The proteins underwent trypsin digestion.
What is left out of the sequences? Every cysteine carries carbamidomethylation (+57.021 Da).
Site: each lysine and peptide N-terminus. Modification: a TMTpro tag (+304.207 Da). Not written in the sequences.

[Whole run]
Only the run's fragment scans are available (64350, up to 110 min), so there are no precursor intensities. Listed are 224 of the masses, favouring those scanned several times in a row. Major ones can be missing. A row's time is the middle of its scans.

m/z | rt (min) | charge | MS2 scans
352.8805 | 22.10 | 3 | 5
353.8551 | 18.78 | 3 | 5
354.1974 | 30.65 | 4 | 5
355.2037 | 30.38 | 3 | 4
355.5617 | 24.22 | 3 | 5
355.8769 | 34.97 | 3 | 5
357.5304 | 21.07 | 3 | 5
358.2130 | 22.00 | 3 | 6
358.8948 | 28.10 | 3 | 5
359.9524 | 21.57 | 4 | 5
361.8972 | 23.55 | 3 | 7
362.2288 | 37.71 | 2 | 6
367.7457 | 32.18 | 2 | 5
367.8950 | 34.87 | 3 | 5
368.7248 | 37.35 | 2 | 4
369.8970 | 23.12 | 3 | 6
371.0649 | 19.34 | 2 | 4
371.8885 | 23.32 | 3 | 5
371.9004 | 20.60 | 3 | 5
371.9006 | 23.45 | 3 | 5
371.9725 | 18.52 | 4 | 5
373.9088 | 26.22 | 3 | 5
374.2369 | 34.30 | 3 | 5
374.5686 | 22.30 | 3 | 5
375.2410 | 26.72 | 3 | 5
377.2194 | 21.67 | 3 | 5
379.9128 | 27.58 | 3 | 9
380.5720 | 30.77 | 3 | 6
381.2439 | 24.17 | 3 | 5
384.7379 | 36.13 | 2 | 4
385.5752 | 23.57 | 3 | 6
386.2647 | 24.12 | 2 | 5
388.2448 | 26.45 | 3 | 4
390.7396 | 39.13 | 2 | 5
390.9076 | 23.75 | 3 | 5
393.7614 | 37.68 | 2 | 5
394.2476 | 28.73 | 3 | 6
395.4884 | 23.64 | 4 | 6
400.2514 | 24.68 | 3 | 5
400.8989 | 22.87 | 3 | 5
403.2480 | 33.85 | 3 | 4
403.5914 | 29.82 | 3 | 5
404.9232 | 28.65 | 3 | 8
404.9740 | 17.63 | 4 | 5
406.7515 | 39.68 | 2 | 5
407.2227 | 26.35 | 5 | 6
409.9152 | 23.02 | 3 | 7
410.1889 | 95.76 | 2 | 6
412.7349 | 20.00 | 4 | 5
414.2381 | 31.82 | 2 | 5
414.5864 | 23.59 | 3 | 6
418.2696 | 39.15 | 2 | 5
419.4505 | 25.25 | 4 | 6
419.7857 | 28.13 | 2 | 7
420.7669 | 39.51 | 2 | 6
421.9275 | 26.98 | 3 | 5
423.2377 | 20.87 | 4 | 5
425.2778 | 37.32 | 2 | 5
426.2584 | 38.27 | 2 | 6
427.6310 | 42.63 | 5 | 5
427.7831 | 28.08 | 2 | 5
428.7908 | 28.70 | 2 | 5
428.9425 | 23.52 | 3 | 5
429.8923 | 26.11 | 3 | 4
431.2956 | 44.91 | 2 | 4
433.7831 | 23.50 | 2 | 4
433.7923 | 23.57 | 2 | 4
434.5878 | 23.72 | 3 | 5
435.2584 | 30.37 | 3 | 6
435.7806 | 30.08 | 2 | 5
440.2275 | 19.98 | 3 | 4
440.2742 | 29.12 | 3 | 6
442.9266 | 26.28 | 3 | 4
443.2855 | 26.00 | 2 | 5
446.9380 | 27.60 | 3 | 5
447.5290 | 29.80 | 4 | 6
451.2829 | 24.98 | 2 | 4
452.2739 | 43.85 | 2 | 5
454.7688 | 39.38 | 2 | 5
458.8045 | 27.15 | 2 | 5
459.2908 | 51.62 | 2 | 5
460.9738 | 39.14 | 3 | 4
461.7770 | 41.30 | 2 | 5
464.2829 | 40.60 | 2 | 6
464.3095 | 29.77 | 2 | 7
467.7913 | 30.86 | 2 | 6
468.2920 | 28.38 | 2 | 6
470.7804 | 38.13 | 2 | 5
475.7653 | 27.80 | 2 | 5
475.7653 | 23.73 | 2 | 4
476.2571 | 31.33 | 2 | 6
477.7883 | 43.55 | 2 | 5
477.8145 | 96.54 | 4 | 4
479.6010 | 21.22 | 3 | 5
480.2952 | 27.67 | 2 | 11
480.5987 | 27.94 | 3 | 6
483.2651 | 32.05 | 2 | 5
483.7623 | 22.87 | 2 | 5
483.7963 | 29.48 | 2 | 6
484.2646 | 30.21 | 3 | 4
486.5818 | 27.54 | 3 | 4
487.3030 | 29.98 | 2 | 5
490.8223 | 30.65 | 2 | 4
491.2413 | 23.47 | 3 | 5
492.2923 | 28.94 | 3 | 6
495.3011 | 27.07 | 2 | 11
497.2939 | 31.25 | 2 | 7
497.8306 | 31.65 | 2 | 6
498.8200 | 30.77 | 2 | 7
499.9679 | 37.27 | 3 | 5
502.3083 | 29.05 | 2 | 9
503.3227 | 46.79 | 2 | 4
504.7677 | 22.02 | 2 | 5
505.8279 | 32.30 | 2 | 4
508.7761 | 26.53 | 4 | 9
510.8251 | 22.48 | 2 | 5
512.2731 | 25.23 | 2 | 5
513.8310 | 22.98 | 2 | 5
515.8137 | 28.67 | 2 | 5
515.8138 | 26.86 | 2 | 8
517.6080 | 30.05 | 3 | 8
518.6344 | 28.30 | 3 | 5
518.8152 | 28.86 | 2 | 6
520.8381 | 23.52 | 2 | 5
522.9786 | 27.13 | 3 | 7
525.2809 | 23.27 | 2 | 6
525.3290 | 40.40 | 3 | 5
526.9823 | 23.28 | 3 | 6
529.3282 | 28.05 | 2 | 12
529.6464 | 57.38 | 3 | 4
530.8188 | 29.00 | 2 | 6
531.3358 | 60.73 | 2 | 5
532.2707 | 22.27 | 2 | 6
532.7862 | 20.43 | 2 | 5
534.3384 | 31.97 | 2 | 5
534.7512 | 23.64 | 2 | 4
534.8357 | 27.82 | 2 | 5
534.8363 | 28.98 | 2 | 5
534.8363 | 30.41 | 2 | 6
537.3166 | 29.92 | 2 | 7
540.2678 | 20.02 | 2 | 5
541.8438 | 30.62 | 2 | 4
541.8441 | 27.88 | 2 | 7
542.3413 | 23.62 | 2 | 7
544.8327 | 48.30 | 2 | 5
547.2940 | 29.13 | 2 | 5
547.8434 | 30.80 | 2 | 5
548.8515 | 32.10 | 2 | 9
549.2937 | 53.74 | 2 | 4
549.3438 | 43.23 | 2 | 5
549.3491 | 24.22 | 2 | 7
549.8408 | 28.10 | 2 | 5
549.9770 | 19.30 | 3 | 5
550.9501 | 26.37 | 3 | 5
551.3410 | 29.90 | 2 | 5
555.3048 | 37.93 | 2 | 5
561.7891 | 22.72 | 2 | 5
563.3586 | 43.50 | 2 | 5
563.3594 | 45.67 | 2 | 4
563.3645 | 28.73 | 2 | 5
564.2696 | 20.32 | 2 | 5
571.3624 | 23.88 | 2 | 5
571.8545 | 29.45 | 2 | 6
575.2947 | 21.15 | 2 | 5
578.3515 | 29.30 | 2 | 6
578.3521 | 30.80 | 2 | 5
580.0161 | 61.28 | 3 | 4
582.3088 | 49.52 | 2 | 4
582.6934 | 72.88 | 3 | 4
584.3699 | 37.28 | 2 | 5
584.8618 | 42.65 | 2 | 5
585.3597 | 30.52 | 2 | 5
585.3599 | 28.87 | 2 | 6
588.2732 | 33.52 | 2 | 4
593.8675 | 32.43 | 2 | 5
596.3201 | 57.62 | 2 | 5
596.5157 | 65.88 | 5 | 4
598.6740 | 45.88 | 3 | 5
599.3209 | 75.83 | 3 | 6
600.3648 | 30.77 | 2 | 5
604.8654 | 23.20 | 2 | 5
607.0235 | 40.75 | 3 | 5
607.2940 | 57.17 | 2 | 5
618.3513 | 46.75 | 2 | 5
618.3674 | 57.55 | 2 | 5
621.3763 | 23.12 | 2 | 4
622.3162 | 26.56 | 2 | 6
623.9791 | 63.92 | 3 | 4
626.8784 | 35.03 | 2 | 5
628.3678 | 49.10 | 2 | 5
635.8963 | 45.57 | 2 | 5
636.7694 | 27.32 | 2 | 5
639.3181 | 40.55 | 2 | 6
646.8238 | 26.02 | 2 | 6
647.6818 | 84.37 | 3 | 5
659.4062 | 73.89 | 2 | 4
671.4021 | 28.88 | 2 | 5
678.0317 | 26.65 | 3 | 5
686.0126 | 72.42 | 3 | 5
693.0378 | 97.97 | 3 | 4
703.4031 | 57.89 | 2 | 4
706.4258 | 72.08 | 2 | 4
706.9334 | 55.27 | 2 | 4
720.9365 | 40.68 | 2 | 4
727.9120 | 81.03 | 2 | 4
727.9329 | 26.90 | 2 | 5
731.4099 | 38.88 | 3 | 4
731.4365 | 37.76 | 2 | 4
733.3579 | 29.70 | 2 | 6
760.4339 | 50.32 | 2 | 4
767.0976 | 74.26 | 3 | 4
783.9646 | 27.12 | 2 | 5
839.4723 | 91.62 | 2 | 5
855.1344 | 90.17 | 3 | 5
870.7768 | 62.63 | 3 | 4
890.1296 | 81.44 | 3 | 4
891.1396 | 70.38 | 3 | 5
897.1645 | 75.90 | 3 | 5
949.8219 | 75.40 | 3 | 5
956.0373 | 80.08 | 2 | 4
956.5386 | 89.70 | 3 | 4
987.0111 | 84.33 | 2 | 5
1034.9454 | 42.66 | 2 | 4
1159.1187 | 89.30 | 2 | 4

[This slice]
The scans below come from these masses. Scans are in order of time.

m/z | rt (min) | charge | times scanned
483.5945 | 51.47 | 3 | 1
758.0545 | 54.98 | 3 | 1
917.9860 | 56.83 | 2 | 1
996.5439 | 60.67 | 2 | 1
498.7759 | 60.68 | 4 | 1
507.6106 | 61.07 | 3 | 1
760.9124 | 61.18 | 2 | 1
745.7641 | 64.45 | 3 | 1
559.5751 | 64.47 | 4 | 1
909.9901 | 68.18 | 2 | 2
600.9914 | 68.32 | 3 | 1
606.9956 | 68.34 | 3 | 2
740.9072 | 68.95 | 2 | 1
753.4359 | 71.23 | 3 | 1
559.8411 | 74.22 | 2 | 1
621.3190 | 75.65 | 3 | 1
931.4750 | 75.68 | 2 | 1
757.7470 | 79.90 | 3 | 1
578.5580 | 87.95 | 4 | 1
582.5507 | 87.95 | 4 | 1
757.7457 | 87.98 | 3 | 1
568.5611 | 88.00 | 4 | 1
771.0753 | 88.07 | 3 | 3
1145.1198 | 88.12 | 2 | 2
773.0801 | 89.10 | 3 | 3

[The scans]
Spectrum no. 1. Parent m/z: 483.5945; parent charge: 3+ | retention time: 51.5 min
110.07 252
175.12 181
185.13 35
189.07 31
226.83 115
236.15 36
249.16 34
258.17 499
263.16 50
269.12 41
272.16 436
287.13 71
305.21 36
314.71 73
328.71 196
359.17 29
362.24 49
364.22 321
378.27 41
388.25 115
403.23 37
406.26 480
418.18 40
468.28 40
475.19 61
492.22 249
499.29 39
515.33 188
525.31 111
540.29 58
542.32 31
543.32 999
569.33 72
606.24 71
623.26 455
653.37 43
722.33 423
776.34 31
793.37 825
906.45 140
Suggested sequence: THIAVMGMER, 99%
Peak annotations:
* 110.07 = H immonium
* 175.12 = y1
* 185.13 = IA internal
* 189.07 = MG internal
* 263.16 = b2-H2O++
* 272.16 = b2++
* 287.13 = y2-NH3
* 305.21 = intact tag
* 328.71 = b3++
* 359.17 = AVMG internal
* 364.22 = b4++
* 378.27 = a1
* 406.26 = b1
* 418.18 = y3-NH3
* 475.19 = y4-NH3
* 492.22 = y4
* 515.33 = a2
* 525.31 = b2-H2O
* 543.32 = b2
* 606.24 = y5-NH3
* 623.26 = y5
* 722.33 = y6
* 776.34 = y7-NH3
* 793.37 = y7
* 906.45 = y8

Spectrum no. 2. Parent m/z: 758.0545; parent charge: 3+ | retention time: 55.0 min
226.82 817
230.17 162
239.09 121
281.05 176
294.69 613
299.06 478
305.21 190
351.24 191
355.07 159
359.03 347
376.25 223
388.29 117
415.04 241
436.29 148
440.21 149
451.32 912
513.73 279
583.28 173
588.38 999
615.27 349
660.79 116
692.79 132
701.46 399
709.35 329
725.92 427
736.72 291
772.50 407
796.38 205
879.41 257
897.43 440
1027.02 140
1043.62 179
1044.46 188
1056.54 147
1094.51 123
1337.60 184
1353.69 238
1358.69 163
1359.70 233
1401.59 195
Suggested sequence: AW(diox)DSTM(ox)NAGDVALHK, 90%
Peak annotations:
* 294.69 = y2++
* 305.21 = intact tag
* 351.24 = y3++
* 376.25 = b1
* 436.29 = y5++
* 451.32 = y1
* 588.38 = y2
* 701.46 = y3
* 709.35 = b3
* 736.72 = prec-CH4SO+++
* 772.50 = y4
* 796.38 = b4
* 879.41 = b5-H2O
* 897.43 = b5
* 1043.62 = y7
* 1044.46 = b6
* 1094.51 = b7-CH4SO
* 1337.60 = b10-CH4SO
* 1358.69 = y10-NH3
* 1359.70 = y10-NH3 13C
* 1401.59 = b10

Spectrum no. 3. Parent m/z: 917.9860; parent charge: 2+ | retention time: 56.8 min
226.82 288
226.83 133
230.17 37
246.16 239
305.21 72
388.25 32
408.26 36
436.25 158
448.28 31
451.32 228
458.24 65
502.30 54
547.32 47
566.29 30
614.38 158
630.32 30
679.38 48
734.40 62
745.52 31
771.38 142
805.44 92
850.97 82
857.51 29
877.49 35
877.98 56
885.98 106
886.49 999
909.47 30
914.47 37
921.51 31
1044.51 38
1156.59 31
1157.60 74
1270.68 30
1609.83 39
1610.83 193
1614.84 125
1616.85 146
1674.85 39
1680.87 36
Suggested sequence: M(ox)NIIEANVATPDAR, 90%
Peak annotations:
* 246.16 = y2
* 305.21 = intact tag
* 458.24 = y4
* 502.30 = b2-CH4SO
* 566.29 = b2
* 630.32 = y6
* 679.38 = b3
* 857.51 = b5-CH4SO
* 909.47 = prec-NH3++
* 914.47 = y9
* 921.51 = b5
* 1156.59 = y11

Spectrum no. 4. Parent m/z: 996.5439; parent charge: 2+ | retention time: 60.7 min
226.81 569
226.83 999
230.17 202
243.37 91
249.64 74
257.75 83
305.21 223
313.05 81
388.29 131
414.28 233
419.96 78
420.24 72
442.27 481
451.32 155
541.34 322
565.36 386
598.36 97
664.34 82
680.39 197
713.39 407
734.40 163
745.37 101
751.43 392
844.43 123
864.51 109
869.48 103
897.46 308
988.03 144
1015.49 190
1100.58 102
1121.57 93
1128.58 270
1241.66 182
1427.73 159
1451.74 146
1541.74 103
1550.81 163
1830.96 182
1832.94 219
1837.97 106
Suggested sequence: HVGDMGNLIADNK, 99%
Peak annotations:
* 305.21 = intact tag
* 414.28 = a1
* 442.27 = b1
* 451.32 = y1
* 541.34 = b2
* 565.36 = y2
* 598.36 = b3
* 680.39 = y3
* 713.39 = b4
* 734.40 = y4-NH3
* 751.43 = y4
* 844.43 = b5
* 864.51 = y5
* 988.03 = prec-NH3++
* 1015.49 = b7
* 1128.58 = b8
* 1241.66 = b9
* 1427.73 = b11
* 1451.74 = y11
* 1550.81 = y12

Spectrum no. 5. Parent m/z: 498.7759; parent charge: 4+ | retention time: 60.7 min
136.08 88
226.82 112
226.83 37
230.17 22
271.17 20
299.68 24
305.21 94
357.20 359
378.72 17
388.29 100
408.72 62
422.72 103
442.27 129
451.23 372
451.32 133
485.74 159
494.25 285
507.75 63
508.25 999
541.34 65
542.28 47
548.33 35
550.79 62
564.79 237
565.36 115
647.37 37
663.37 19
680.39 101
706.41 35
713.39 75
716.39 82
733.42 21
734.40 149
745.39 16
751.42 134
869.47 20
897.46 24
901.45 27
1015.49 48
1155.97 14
Same neutral mass as scan 4, at another charge and at about the same time. Recurring here: scan 4's b1, b2, b4, b7, y1, y2, y3 and y4.
Suggested sequence: HVGDMGNLIADNK, 99%
Peak annotations:
* 271.17 = b2++
* 299.68 = b3++
* 305.21 = intact tag
* 357.20 = b4++
* 422.72 = b5++
* 442.27 = b1
* 451.23 = b6++
* 451.32 = y1
* 508.25 = b7++
* 541.34 = b2
* 548.33 = y2-NH3
* 564.79 = b8++
* 565.36 = y2
* 663.37 = y3-NH3
* 680.39 = y3
* 713.39 = b4
* 733.42 = y4-H2O
* 734.40 = y4-NH3
* 751.42 = y4
* 901.45 = b6
* 1015.49 = b7

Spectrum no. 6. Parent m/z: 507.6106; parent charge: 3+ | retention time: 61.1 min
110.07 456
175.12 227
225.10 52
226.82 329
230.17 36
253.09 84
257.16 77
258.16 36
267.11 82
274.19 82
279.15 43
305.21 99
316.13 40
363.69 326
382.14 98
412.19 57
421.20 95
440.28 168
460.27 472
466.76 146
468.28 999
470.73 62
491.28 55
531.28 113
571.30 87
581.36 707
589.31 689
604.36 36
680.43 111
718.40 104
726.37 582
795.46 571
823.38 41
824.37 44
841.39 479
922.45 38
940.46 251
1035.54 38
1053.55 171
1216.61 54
Suggested sequence: YLVDHEWVR, 99%
Peak annotations:
* 110.07 = H immonium
* 175.12 = y1
* 225.10 = DH-CO internal
* 253.09 = DH internal
* 257.16 = y2-NH3
* 267.11 = HE internal
* 274.19 = y2
* 305.21 = intact tag
* 316.13 = EW internal
* 363.69 = y5++
* 382.14 = DHE internal
* 412.19 = y6-H2O++
* 421.20 = y6++
* 440.28 = a1
* 460.27 = y3
* 466.76 = b5++
* 468.28 = b1
* 470.73 = y7++
* 531.28 = b6++
* 571.30 = y4-H2O
* 581.36 = b2
* 589.31 = y4
* 680.43 = b3
* 726.37 = y5
* 795.46 = b4
* 823.38 = y6-H2O
* 824.37 = y6-NH3
* 841.39 = y6
* 922.45 = y7-H2O
* 940.46 = y7
* 1035.54 = y8-H2O
* 1053.55 = y8

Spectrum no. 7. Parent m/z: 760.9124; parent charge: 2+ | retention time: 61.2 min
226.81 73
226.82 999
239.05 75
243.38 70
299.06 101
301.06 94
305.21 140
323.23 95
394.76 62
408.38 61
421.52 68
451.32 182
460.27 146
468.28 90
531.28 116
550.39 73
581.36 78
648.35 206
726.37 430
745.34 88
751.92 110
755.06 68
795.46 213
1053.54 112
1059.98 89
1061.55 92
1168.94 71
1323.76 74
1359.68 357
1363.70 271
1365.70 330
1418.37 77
The same neutral mass as scan 6, in a different charge state and at about the same time. The peaks in common include that scan's b1, b2, b4, b6++, y3, y5 and y8.
Suggested sequence: YLVDHEWVR, 95%
Peak annotations:
* 305.21 = intact tag
* 460.27 = y3
* 468.28 = b1
* 531.28 = b6++
* 581.36 = b2
* 726.37 = y5
* 795.46 = b4
* 1053.54 = y8
* 1061.55 = b6

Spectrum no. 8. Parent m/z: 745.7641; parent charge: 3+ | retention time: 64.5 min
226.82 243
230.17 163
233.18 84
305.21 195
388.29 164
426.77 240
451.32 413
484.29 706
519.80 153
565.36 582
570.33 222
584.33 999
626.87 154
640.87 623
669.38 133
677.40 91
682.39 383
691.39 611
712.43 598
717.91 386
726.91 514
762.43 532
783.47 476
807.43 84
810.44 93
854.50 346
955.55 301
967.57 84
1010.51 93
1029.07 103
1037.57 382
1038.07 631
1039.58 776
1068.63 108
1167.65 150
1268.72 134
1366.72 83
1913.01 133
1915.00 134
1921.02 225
Suggested sequence: KDDAELTAAFNK, 99%
Peak annotations:
* 305.21 = intact tag
* 426.77 = b2++
* 451.32 = y1
* 484.29 = b3++
* 519.80 = b4++
* 565.36 = y2
* 584.33 = b5++
* 640.87 = b6++
* 682.39 = b7-H2O++
* 691.39 = b7++
* 712.43 = y3
* 717.91 = b8-H2O++
* 726.91 = b8++
* 762.43 = b9++
* 783.47 = y4
* 854.50 = y5
* 955.55 = y6
* 967.57 = b3
* 1068.63 = y7
* 1167.65 = b5
* 1268.72 = y9
* 1366.72 = y10-NH3

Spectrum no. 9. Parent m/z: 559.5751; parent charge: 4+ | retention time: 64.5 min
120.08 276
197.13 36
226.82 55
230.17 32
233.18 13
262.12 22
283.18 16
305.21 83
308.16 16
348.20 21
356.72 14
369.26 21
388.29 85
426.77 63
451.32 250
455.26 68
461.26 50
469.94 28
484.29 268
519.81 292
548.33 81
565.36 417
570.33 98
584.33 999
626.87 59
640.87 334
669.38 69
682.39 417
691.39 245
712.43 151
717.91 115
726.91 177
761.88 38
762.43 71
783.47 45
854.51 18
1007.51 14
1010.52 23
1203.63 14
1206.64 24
The same neutral mass as scan 8, in a different charge state and at about the same time. Recurring here: that scan's b7++, b8++, b9++, y1, y2, y3, y4 and y5.
Suggested sequence: KDDAELTAAFNK, 99%
Peak annotations:
* 120.08 = F immonium
* 262.12 = FN internal
* 283.18 = y2++
* 305.21 = intact tag
* 348.20 = y3-NH3++
* 356.72 = y3++
* 369.26 = b1++
* 426.77 = b2++
* 451.32 = y1
* 484.29 = b3++
* 519.81 = b4++
* 548.33 = y2-NH3
* 565.36 = y2
* 584.33 = b5++
* 640.87 = b6++
* 682.39 = b7-H2O++
* 691.39 = b7++
* 712.43 = y3
* 717.91 = b8-H2O++
* 726.91 = b8++
* 762.43 = b9++
* 783.47 = y4
* 854.51 = y5

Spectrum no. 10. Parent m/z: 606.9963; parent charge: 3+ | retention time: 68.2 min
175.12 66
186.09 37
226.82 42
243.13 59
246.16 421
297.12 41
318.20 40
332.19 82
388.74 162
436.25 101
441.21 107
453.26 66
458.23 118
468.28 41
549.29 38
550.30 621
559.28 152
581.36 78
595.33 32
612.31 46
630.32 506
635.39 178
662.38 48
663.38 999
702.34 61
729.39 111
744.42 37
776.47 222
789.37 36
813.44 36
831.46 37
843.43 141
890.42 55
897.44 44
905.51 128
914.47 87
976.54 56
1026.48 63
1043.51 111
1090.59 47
Against scan 3, this peptide measures about 15.99 Da lighter. Recurring here: that scan's y2, y4, y6 and y9. Moved by the same mass: scan 3's b2 to 550.30, b3 to 663.38, b5 to 905.51.
Suggested sequence: MNIIEANVATPDAR, 99%
Peak annotations:
* 175.12 = y1
* 186.09 = AN internal
* 243.13 = IE internal
* 246.16 = y2
* 436.25 = b1
* 441.21 = y4-NH3
* 458.23 = y4
* 550.30 = b2
* 559.28 = y5
* 612.31 = y6-H2O
* 630.32 = y6
* 635.39 = a3
* 663.38 = b3
* 729.39 = y7
* 776.47 = b4
* 843.43 = y8
* 897.44 = y9-NH3
* 905.51 = b5
* 914.47 = y9
* 976.54 = b6
* 1026.48 = y10-NH3
* 1043.51 = y10
* 1090.59 = b7
Apparently also in the isolation window: YLYSVTSPDDSLR [z=3] - b2 581.36, y6 702.34, b3 744.42, y7 789.37, b4 831.46, y8 890.42

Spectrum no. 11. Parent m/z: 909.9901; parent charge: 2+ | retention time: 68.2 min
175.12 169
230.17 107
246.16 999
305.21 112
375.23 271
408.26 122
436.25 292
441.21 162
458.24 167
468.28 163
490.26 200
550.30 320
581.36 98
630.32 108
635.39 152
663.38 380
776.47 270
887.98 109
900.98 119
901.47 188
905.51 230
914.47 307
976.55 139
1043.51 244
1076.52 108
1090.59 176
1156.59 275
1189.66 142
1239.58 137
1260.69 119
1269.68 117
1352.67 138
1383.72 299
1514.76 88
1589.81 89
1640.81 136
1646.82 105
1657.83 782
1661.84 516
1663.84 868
The same neutral mass as scan 10, at another charge and at about the same time. The peaks in common include that scan's b6, b7, y1, y2, y4, y6, y9 and y10.
Suggested sequence: MNIIEANVATPDAR, 99%
Peak annotations:
* 175.12 = y1
* 246.16 = y2
* 305.21 = intact tag
* 408.26 = a1
* 436.25 = b1
* 441.21 = y4-NH3
* 458.24 = y4
* 550.30 = b2
* 630.32 = y6
* 635.39 = a3
* 663.38 = b3
* 776.47 = b4
* 900.98 = prec-H2O++
* 901.47 = prec-NH3++
* 905.51 = b5
* 914.47 = y9
* 976.55 = b6
* 1043.51 = y10
* 1090.59 = b7
* 1156.59 = y11
* 1189.66 = b8
* 1260.69 = b9
* 1269.68 = y12
* 1383.72 = y13

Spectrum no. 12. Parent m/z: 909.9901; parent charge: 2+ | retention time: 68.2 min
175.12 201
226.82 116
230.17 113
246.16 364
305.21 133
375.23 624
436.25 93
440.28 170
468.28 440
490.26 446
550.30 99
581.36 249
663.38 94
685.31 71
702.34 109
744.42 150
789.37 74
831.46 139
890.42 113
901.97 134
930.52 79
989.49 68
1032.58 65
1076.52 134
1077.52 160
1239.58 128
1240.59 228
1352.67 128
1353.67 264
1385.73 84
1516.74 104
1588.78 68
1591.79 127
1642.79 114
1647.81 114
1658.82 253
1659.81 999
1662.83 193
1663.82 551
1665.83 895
The same precursor as scan 11 and at about the same time. The peaks in common include that scan's b1, b2, b3, y1 and y2.
Suggested sequence: MNIIEANVATPDAR, 90%
Peak annotations:
* 175.12 = y1
* 246.16 = y2
* 305.21 = intact tag
* 436.25 = b1
* 550.30 = b2
* 663.38 = b3

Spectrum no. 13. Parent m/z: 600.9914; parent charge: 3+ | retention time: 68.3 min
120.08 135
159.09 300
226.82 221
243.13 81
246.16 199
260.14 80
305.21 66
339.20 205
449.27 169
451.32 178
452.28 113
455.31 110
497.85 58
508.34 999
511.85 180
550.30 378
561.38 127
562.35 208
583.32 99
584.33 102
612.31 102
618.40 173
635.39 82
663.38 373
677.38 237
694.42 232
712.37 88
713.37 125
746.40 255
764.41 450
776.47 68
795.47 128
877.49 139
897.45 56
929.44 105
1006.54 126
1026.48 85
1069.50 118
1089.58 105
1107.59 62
Suggested sequence: MNIIE(-h2o)ANVATPDAR, 15% or MNIIEANVAT(-h2o)PDAR, 10% or MNIIEANVATPD(-h2o)AR, 10%
The site of the modification is ambiguous.
Peak annotations, taking the likeliest candidate:
* 246.16 = y2
* 305.21 = intact tag
* 550.30 = b2
* 612.31 = y6-H2O
* 635.39 = a3
* 663.38 = b3
* 712.37 = y7-NH3
* 776.47 = b4
* 897.45 = y9-NH3

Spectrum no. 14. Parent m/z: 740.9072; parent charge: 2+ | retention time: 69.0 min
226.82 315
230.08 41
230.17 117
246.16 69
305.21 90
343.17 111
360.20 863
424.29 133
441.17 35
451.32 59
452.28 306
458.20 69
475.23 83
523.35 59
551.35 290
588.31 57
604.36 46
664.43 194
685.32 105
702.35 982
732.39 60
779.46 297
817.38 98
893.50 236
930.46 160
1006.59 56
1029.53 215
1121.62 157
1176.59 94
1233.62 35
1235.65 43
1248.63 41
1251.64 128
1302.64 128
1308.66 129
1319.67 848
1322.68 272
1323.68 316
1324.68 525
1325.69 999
Suggested sequence: FVIDNIDNAR, 99%
Peak annotations:
* 230.08 = DN internal
* 246.16 = y2
* 305.21 = intact tag
* 343.17 = y3-NH3
* 360.20 = y3
* 424.29 = a1
* 452.28 = b1
* 458.20 = y4-NH3
* 475.23 = y4
* 523.35 = a2
* 551.35 = b2
* 588.31 = y5
* 664.43 = b3
* 685.32 = y6-NH3
* 702.35 = y6
* 732.39 = prec-NH3++
* 779.46 = b4
* 817.38 = y7
* 893.50 = b5
* 930.46 = y8
* 1006.59 = b6
* 1029.53 = y9
* 1121.62 = b7
* 1235.65 = b8

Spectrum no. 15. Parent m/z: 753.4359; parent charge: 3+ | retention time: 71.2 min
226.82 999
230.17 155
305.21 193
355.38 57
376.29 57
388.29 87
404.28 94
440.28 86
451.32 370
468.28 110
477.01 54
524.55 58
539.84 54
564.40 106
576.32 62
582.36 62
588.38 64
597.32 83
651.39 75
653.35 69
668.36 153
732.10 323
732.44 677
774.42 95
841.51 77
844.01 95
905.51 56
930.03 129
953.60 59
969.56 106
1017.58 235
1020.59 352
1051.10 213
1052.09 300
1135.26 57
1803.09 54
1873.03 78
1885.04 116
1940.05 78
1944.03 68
Suggested sequence: YEKEM(ox)IEFLK, 99%
Peak annotations:
* 305.21 = intact tag
* 440.28 = a1
* 451.32 = y1
* 468.28 = b1
* 564.40 = y2
* 597.32 = b2
* 653.35 = b5++
* 732.10 = prec-CH4SO+++
* 732.44 = prec-CH4SO+++ 13C
* 774.42 = b7++
* 953.60 = y5

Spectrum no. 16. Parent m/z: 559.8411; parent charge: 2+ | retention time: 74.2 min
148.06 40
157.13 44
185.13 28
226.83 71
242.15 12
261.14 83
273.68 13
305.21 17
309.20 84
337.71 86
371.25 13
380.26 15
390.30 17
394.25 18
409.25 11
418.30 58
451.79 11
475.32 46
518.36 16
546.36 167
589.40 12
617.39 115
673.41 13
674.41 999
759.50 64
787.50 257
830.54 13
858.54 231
Suggested sequence: LGAAGIAIE, 99%
Peak annotations:
* 148.06 = y1
* 157.13 = IA-CO internal
* 185.13 = IA internal
* 242.15 = AGI internal
* 261.14 = y2
* 305.21 = intact tag
* 390.30 = a1
* 418.30 = b1
* 475.32 = b2
* 518.36 = a3
* 546.36 = b3
* 589.40 = a4
* 617.39 = b4
* 674.41 = b5
* 759.50 = a6
* 787.50 = b6
* 830.54 = a7
* 858.54 = b7

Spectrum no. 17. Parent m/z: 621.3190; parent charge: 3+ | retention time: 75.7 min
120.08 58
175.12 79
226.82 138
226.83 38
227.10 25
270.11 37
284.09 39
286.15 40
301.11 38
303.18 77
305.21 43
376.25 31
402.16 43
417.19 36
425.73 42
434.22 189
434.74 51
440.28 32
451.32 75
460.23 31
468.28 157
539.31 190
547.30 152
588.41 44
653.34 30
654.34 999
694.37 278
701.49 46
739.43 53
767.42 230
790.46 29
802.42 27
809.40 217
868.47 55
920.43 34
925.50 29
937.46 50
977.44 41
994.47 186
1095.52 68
Suggested sequence: YADITGQDFLMQR, 99%
Peak annotations:
* 120.08 = F immonium
* 175.12 = y1
* 286.15 = y2-NH3
* 301.11 = GQD internal
* 303.18 = y2
* 305.21 = intact tag
* 402.16 = TGQD internal
* 417.19 = y3-NH3
* 434.22 = y3
* 440.28 = a1
* 460.23 = y7-H2O++
* 468.28 = b1
* 539.31 = b2
* 547.30 = y4
* 654.34 = b3
* 694.37 = y5
* 739.43 = a4
* 767.42 = b4
* 809.40 = y6
* 868.47 = b5
* 920.43 = y7-NH3
* 925.50 = b6
* 937.46 = y7
* 977.44 = y8-NH3
* 994.47 = y8
* 1095.52 = y9

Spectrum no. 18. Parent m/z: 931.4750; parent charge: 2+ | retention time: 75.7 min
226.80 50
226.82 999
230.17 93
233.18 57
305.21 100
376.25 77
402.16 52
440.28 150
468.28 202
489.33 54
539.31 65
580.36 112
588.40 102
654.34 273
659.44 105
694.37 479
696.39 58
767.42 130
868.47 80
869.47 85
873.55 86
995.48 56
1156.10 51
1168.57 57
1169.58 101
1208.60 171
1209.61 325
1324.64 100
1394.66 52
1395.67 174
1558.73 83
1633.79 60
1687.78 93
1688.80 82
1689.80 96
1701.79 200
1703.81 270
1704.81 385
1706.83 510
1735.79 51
The same neutral mass as scan 17, in a different charge state and at about the same time. Recurring here: that scan's b1, b2, b3, b4, b5 and y5.
Suggested sequence: YADITGQDFLMQR, 99%
Peak annotations:
* 305.21 = intact tag
* 402.16 = TGQD internal
* 440.28 = a1
* 468.28 = b1
* 539.31 = b2
* 654.34 = b3
* 694.37 = y5
* 767.42 = b4
* 868.47 = b5
* 869.47 = b5 13C
* 1168.57 = b8
* 1208.60 = y10
* 1394.66 = y12

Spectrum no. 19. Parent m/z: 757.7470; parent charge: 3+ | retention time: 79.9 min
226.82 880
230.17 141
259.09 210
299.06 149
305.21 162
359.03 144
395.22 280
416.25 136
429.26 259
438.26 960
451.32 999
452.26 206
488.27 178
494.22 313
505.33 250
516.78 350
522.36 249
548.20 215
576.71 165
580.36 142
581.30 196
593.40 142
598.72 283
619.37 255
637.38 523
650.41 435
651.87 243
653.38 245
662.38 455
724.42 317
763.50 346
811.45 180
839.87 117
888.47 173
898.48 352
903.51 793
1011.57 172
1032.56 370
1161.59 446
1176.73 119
Suggested sequence: SLSD(-h2o)TLEEVLSSSGEK, 30% or SLSDT(-h2o)LEEVLSSSGEK, 30% or SLS(-h2o)DTLEEVLSSSGEK, 20%
The site of the modification is ambiguous.
Peak annotations, taking the likeliest candidate:
* 305.21 = intact tag
* 451.32 = y1
* 505.33 = b2
* 580.36 = y2
* 619.37 = y3-H2O
* 637.38 = y3
* 724.42 = y4
* 811.45 = y5
* 898.48 = y6
* 903.51 = b6
* 1011.57 = y7
* 1032.56 = b7
* 1161.59 = b8

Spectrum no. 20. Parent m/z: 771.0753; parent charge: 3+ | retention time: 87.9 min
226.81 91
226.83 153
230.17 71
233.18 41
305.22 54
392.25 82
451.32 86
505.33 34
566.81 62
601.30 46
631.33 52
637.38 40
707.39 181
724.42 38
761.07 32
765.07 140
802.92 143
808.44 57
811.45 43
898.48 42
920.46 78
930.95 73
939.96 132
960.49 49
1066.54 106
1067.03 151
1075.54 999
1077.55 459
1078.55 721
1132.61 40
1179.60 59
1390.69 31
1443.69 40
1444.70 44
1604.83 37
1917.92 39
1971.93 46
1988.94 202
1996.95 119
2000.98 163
Suggested sequence: no peptide assigned

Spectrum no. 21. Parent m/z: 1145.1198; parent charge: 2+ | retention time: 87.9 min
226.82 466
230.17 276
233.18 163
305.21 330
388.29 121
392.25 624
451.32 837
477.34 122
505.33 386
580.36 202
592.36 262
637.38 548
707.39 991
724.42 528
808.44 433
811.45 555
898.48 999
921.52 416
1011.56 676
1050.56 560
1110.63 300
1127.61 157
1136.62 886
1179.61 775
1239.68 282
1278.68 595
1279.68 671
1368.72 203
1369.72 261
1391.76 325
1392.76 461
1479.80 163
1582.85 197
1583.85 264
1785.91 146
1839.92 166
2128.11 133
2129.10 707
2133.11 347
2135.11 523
Suggested sequence: SLSDTLEEVLSSSGEK, 99%
Peak annotations:
* 305.21 = intact tag
* 392.25 = b1
* 451.32 = y1
* 477.34 = a2
* 505.33 = b2
* 580.36 = y2
* 592.36 = b3
* 637.38 = y3
* 707.39 = b4
* 724.42 = y4
* 808.44 = b5
* 811.45 = y5
* 898.48 = y6
* 921.52 = b6
* 1011.56 = y7
* 1050.56 = b7
* 1110.63 = y8
* 1136.62 = prec-NH3++
* 1179.61 = b8
* 1239.68 = y9
* 1278.68 = b9
* 1279.68 = b9 13C
* 1368.72 = y10
* 1369.72 = y10 13C
* 1391.76 = b10
* 1392.76 = b10 13C
* 1582.85 = y12
* 1583.85 = y12 13C

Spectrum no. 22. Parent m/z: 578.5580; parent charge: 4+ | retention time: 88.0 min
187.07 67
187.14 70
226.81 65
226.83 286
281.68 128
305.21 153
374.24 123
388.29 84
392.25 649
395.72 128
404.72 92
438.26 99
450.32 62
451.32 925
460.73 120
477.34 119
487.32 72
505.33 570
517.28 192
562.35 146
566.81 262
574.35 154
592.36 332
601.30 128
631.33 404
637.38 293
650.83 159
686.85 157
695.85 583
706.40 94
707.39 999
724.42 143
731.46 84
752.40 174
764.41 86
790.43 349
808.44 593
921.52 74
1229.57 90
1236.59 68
Suggested sequence: unidentified

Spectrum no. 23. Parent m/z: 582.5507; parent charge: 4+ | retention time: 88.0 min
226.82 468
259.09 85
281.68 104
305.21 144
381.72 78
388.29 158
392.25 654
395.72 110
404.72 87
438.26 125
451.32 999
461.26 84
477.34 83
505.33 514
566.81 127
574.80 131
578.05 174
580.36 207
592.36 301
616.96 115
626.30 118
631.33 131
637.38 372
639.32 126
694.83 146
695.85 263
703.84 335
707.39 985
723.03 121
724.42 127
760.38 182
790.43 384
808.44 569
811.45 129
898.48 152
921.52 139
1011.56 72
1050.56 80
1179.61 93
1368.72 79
Suggested sequence: no reliable match

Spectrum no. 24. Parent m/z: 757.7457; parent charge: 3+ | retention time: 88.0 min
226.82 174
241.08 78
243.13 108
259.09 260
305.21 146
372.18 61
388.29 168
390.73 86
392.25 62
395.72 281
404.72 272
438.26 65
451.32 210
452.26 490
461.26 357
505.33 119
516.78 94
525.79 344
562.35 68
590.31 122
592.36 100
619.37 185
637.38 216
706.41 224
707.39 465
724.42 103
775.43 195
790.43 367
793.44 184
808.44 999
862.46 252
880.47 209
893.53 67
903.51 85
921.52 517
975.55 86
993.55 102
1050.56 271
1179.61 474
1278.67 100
Suggested sequence: SLSDTLEEVLSS(-h2o)SGEK, 40% or SLSDTLEEVLSSS(-h2o)GEK, 25% or SLSDTLEEVLSSSGE(-h2o)K, 20%
The site of the modification is ambiguous.
Peak annotations, taking the likeliest candidate:
* 241.08 = EE-H2O internal
* 243.13 = LE internal
* 259.09 = EE internal
* 305.21 = intact tag
* 372.18 = LEE internal
* 392.25 = b1
* 451.32 = y1
* 505.33 = b2
* 562.35 = y2-H2O
* 592.36 = b3
* 619.37 = y3-H2O
* 637.38 = y3
* 706.41 = y4-H2O
* 707.39 = b4
* 724.42 = y4
* 775.43 = y5-H2O
* 790.43 = b5-H2O
* 793.44 = y5
* 808.44 = b5
* 862.46 = y6-H2O
* 880.47 = y6
* 893.53 = a6
* 903.51 = b6-H2O
* 921.52 = b6
* 975.55 = y7-H2O
* 993.55 = y7
* 1050.56 = b7
* 1179.61 = b8
* 1278.67 = b9

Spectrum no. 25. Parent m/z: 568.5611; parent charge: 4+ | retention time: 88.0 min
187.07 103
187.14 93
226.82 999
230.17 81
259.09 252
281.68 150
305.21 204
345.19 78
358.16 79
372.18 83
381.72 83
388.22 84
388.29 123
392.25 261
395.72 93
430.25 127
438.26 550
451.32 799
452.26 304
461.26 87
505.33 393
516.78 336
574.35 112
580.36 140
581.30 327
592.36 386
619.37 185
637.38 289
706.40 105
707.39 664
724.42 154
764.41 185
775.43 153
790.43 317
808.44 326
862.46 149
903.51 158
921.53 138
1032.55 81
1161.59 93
Suggested sequence: unknown

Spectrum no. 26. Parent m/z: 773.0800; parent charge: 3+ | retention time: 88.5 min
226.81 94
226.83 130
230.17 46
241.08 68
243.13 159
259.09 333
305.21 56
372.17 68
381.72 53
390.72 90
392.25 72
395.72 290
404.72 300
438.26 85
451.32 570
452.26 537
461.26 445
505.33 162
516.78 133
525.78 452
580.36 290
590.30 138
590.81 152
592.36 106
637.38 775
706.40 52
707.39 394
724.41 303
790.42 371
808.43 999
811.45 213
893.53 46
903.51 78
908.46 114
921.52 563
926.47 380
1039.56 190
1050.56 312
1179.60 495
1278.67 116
Against scan 21, the neutral mass is about 27.99 Da heavier. The peaks in common include that scan's b7, b8, b9, y1, y2, y3, y4 and y5. Shifted by that mass: scan 21's y6 to 926.47, y7 to 1039.56.
Suggested sequence: SLSDTLEEVLS(fo)SSGEK, 90%
Peak annotations:
* 241.08 = EE-H2O internal
* 243.13 = LE internal
* 259.09 = EE internal
* 305.21 = intact tag
* 372.17 = LEE internal
* 392.25 = b1
* 451.32 = y1
* 505.33 = b2
* 580.36 = y2
* 592.36 = b3
* 637.38 = y3
* 706.40 = y4-H2O
* 707.39 = b4
* 724.41 = y4
* 790.42 = b5-H2O
* 808.43 = b5
* 811.45 = y5
* 893.53 = a6
* 903.51 = b6-H2O
* 908.46 = y6-H2O
* 921.52 = b6
* 926.47 = y6
* 1039.56 = y7
* 1050.56 = b7
* 1179.60 = b8
* 1278.67 = b9

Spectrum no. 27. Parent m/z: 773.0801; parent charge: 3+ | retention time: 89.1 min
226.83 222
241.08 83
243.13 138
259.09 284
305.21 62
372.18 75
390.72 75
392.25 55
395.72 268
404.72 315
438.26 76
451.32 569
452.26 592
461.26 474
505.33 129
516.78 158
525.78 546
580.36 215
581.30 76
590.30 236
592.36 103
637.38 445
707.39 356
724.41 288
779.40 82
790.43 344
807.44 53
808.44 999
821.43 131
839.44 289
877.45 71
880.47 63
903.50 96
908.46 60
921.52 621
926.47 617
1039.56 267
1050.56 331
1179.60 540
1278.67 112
Same precursor as scan 26. A modification may sit on another residue here, which would move the fragments between the two sites. Shared peaks include that scan's b8, b9, y1, y2, y3, y4, y6 and y7.
Suggested sequence: SLSDTLEEVLSS(fo)SGEK, 90%
Peak annotations:
* 241.08 = EE-H2O internal
* 243.13 = LE internal
* 259.09 = EE internal
* 305.21 = intact tag
* 372.18 = LEE internal
* 392.25 = b1
* 451.32 = y1
* 505.33 = b2
* 580.36 = y2
* 592.36 = b3
* 637.38 = y3
* 707.39 = b4
* 724.41 = y4
* 790.43 = b5-H2O
* 808.44 = b5
* 821.43 = y5-H2O
* 839.44 = y5
* 903.50 = b6-H2O
* 908.46 = y6-H2O
* 921.52 = b6
* 926.47 = y6
* 1039.56 = y7
* 1050.56 = b7
* 1179.60 = b8
* 1278.67 = b9

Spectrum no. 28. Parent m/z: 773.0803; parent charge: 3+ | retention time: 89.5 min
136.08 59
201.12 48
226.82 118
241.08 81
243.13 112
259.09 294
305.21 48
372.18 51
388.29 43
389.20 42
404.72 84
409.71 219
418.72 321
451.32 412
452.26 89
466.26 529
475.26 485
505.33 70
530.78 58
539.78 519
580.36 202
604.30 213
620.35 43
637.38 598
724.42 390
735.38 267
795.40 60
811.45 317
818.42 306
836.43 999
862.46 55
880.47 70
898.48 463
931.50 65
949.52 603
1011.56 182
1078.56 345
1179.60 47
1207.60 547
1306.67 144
Same precursor as scan 27 and at about the same time. A modification may sit on another residue here, which would move the fragments between the two sites. Shared peaks include scan 27's b2, y1, y2, y3 and y4.
Suggested sequence: SLS(fo)DTLEEVLSSSGEK, 80% or S(fo)LSDTLEEVLSSSGEK, 5%
The site of the modification is ambiguous.
Peak annotations, taking the likeliest candidate:
* 201.12 = LS internal
* 241.08 = EE-H2O internal
* 243.13 = LE internal
* 259.09 = EE internal
* 305.21 = intact tag
* 372.18 = LEE internal
* 451.32 = y1
* 505.33 = b2
* 580.36 = y2
* 620.35 = b3
* 637.38 = y3
* 724.42 = y4
* 735.38 = b4
* 811.45 = y5
* 818.42 = b5-H2O
* 836.43 = b5
* 880.47 = y6-H2O
* 898.48 = y6
* 931.50 = b6-H2O
* 949.52 = b6
* 1011.56 = y7
* 1078.56 = b7
* 1179.60 = a8
* 1207.60 = b8
* 1306.67 = b9

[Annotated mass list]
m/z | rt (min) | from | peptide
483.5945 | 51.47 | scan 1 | THIAVMGMER
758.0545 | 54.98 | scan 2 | AW(diox)DSTM(ox)NAGDVALHK
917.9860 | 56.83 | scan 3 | M(ox)NIIEANVATPDAR
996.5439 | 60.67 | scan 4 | HVGDMGNLIADNK
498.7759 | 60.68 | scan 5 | HVGDMGNLIADNK
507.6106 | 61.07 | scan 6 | YLVDHEWVR
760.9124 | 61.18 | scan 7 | YLVDHEWVR
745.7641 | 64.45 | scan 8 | KDDAELTAAFNK
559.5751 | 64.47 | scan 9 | KDDAELTAAFNK
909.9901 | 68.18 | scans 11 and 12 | MNIIEANVATPDAR
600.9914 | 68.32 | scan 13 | MNIIE(-h2o)ANVATPDAR (only a guess)
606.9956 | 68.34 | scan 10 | MNIIEANVATPDAR
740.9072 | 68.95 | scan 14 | FVIDNIDNAR
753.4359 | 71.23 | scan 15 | YEKEM(ox)IEFLK
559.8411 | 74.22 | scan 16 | LGAAGIAIE
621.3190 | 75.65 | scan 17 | YADITGQDFLMQR
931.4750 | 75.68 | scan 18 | YADITGQDFLMQR
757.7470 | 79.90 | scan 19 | SLSD(-h2o)TLEEVLSSSGEK (site uncertain)
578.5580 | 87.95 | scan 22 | not assigned
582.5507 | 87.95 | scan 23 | not assigned
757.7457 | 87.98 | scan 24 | SLSDTLEEVLSS(-h2o)SGEK (site uncertain)
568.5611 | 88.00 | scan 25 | not assigned
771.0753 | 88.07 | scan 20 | not assigned
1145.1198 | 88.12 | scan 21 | SLSDTLEEVLSSSGEK
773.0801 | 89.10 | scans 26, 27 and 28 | SLSDTLEEVLS(fo)SSGEK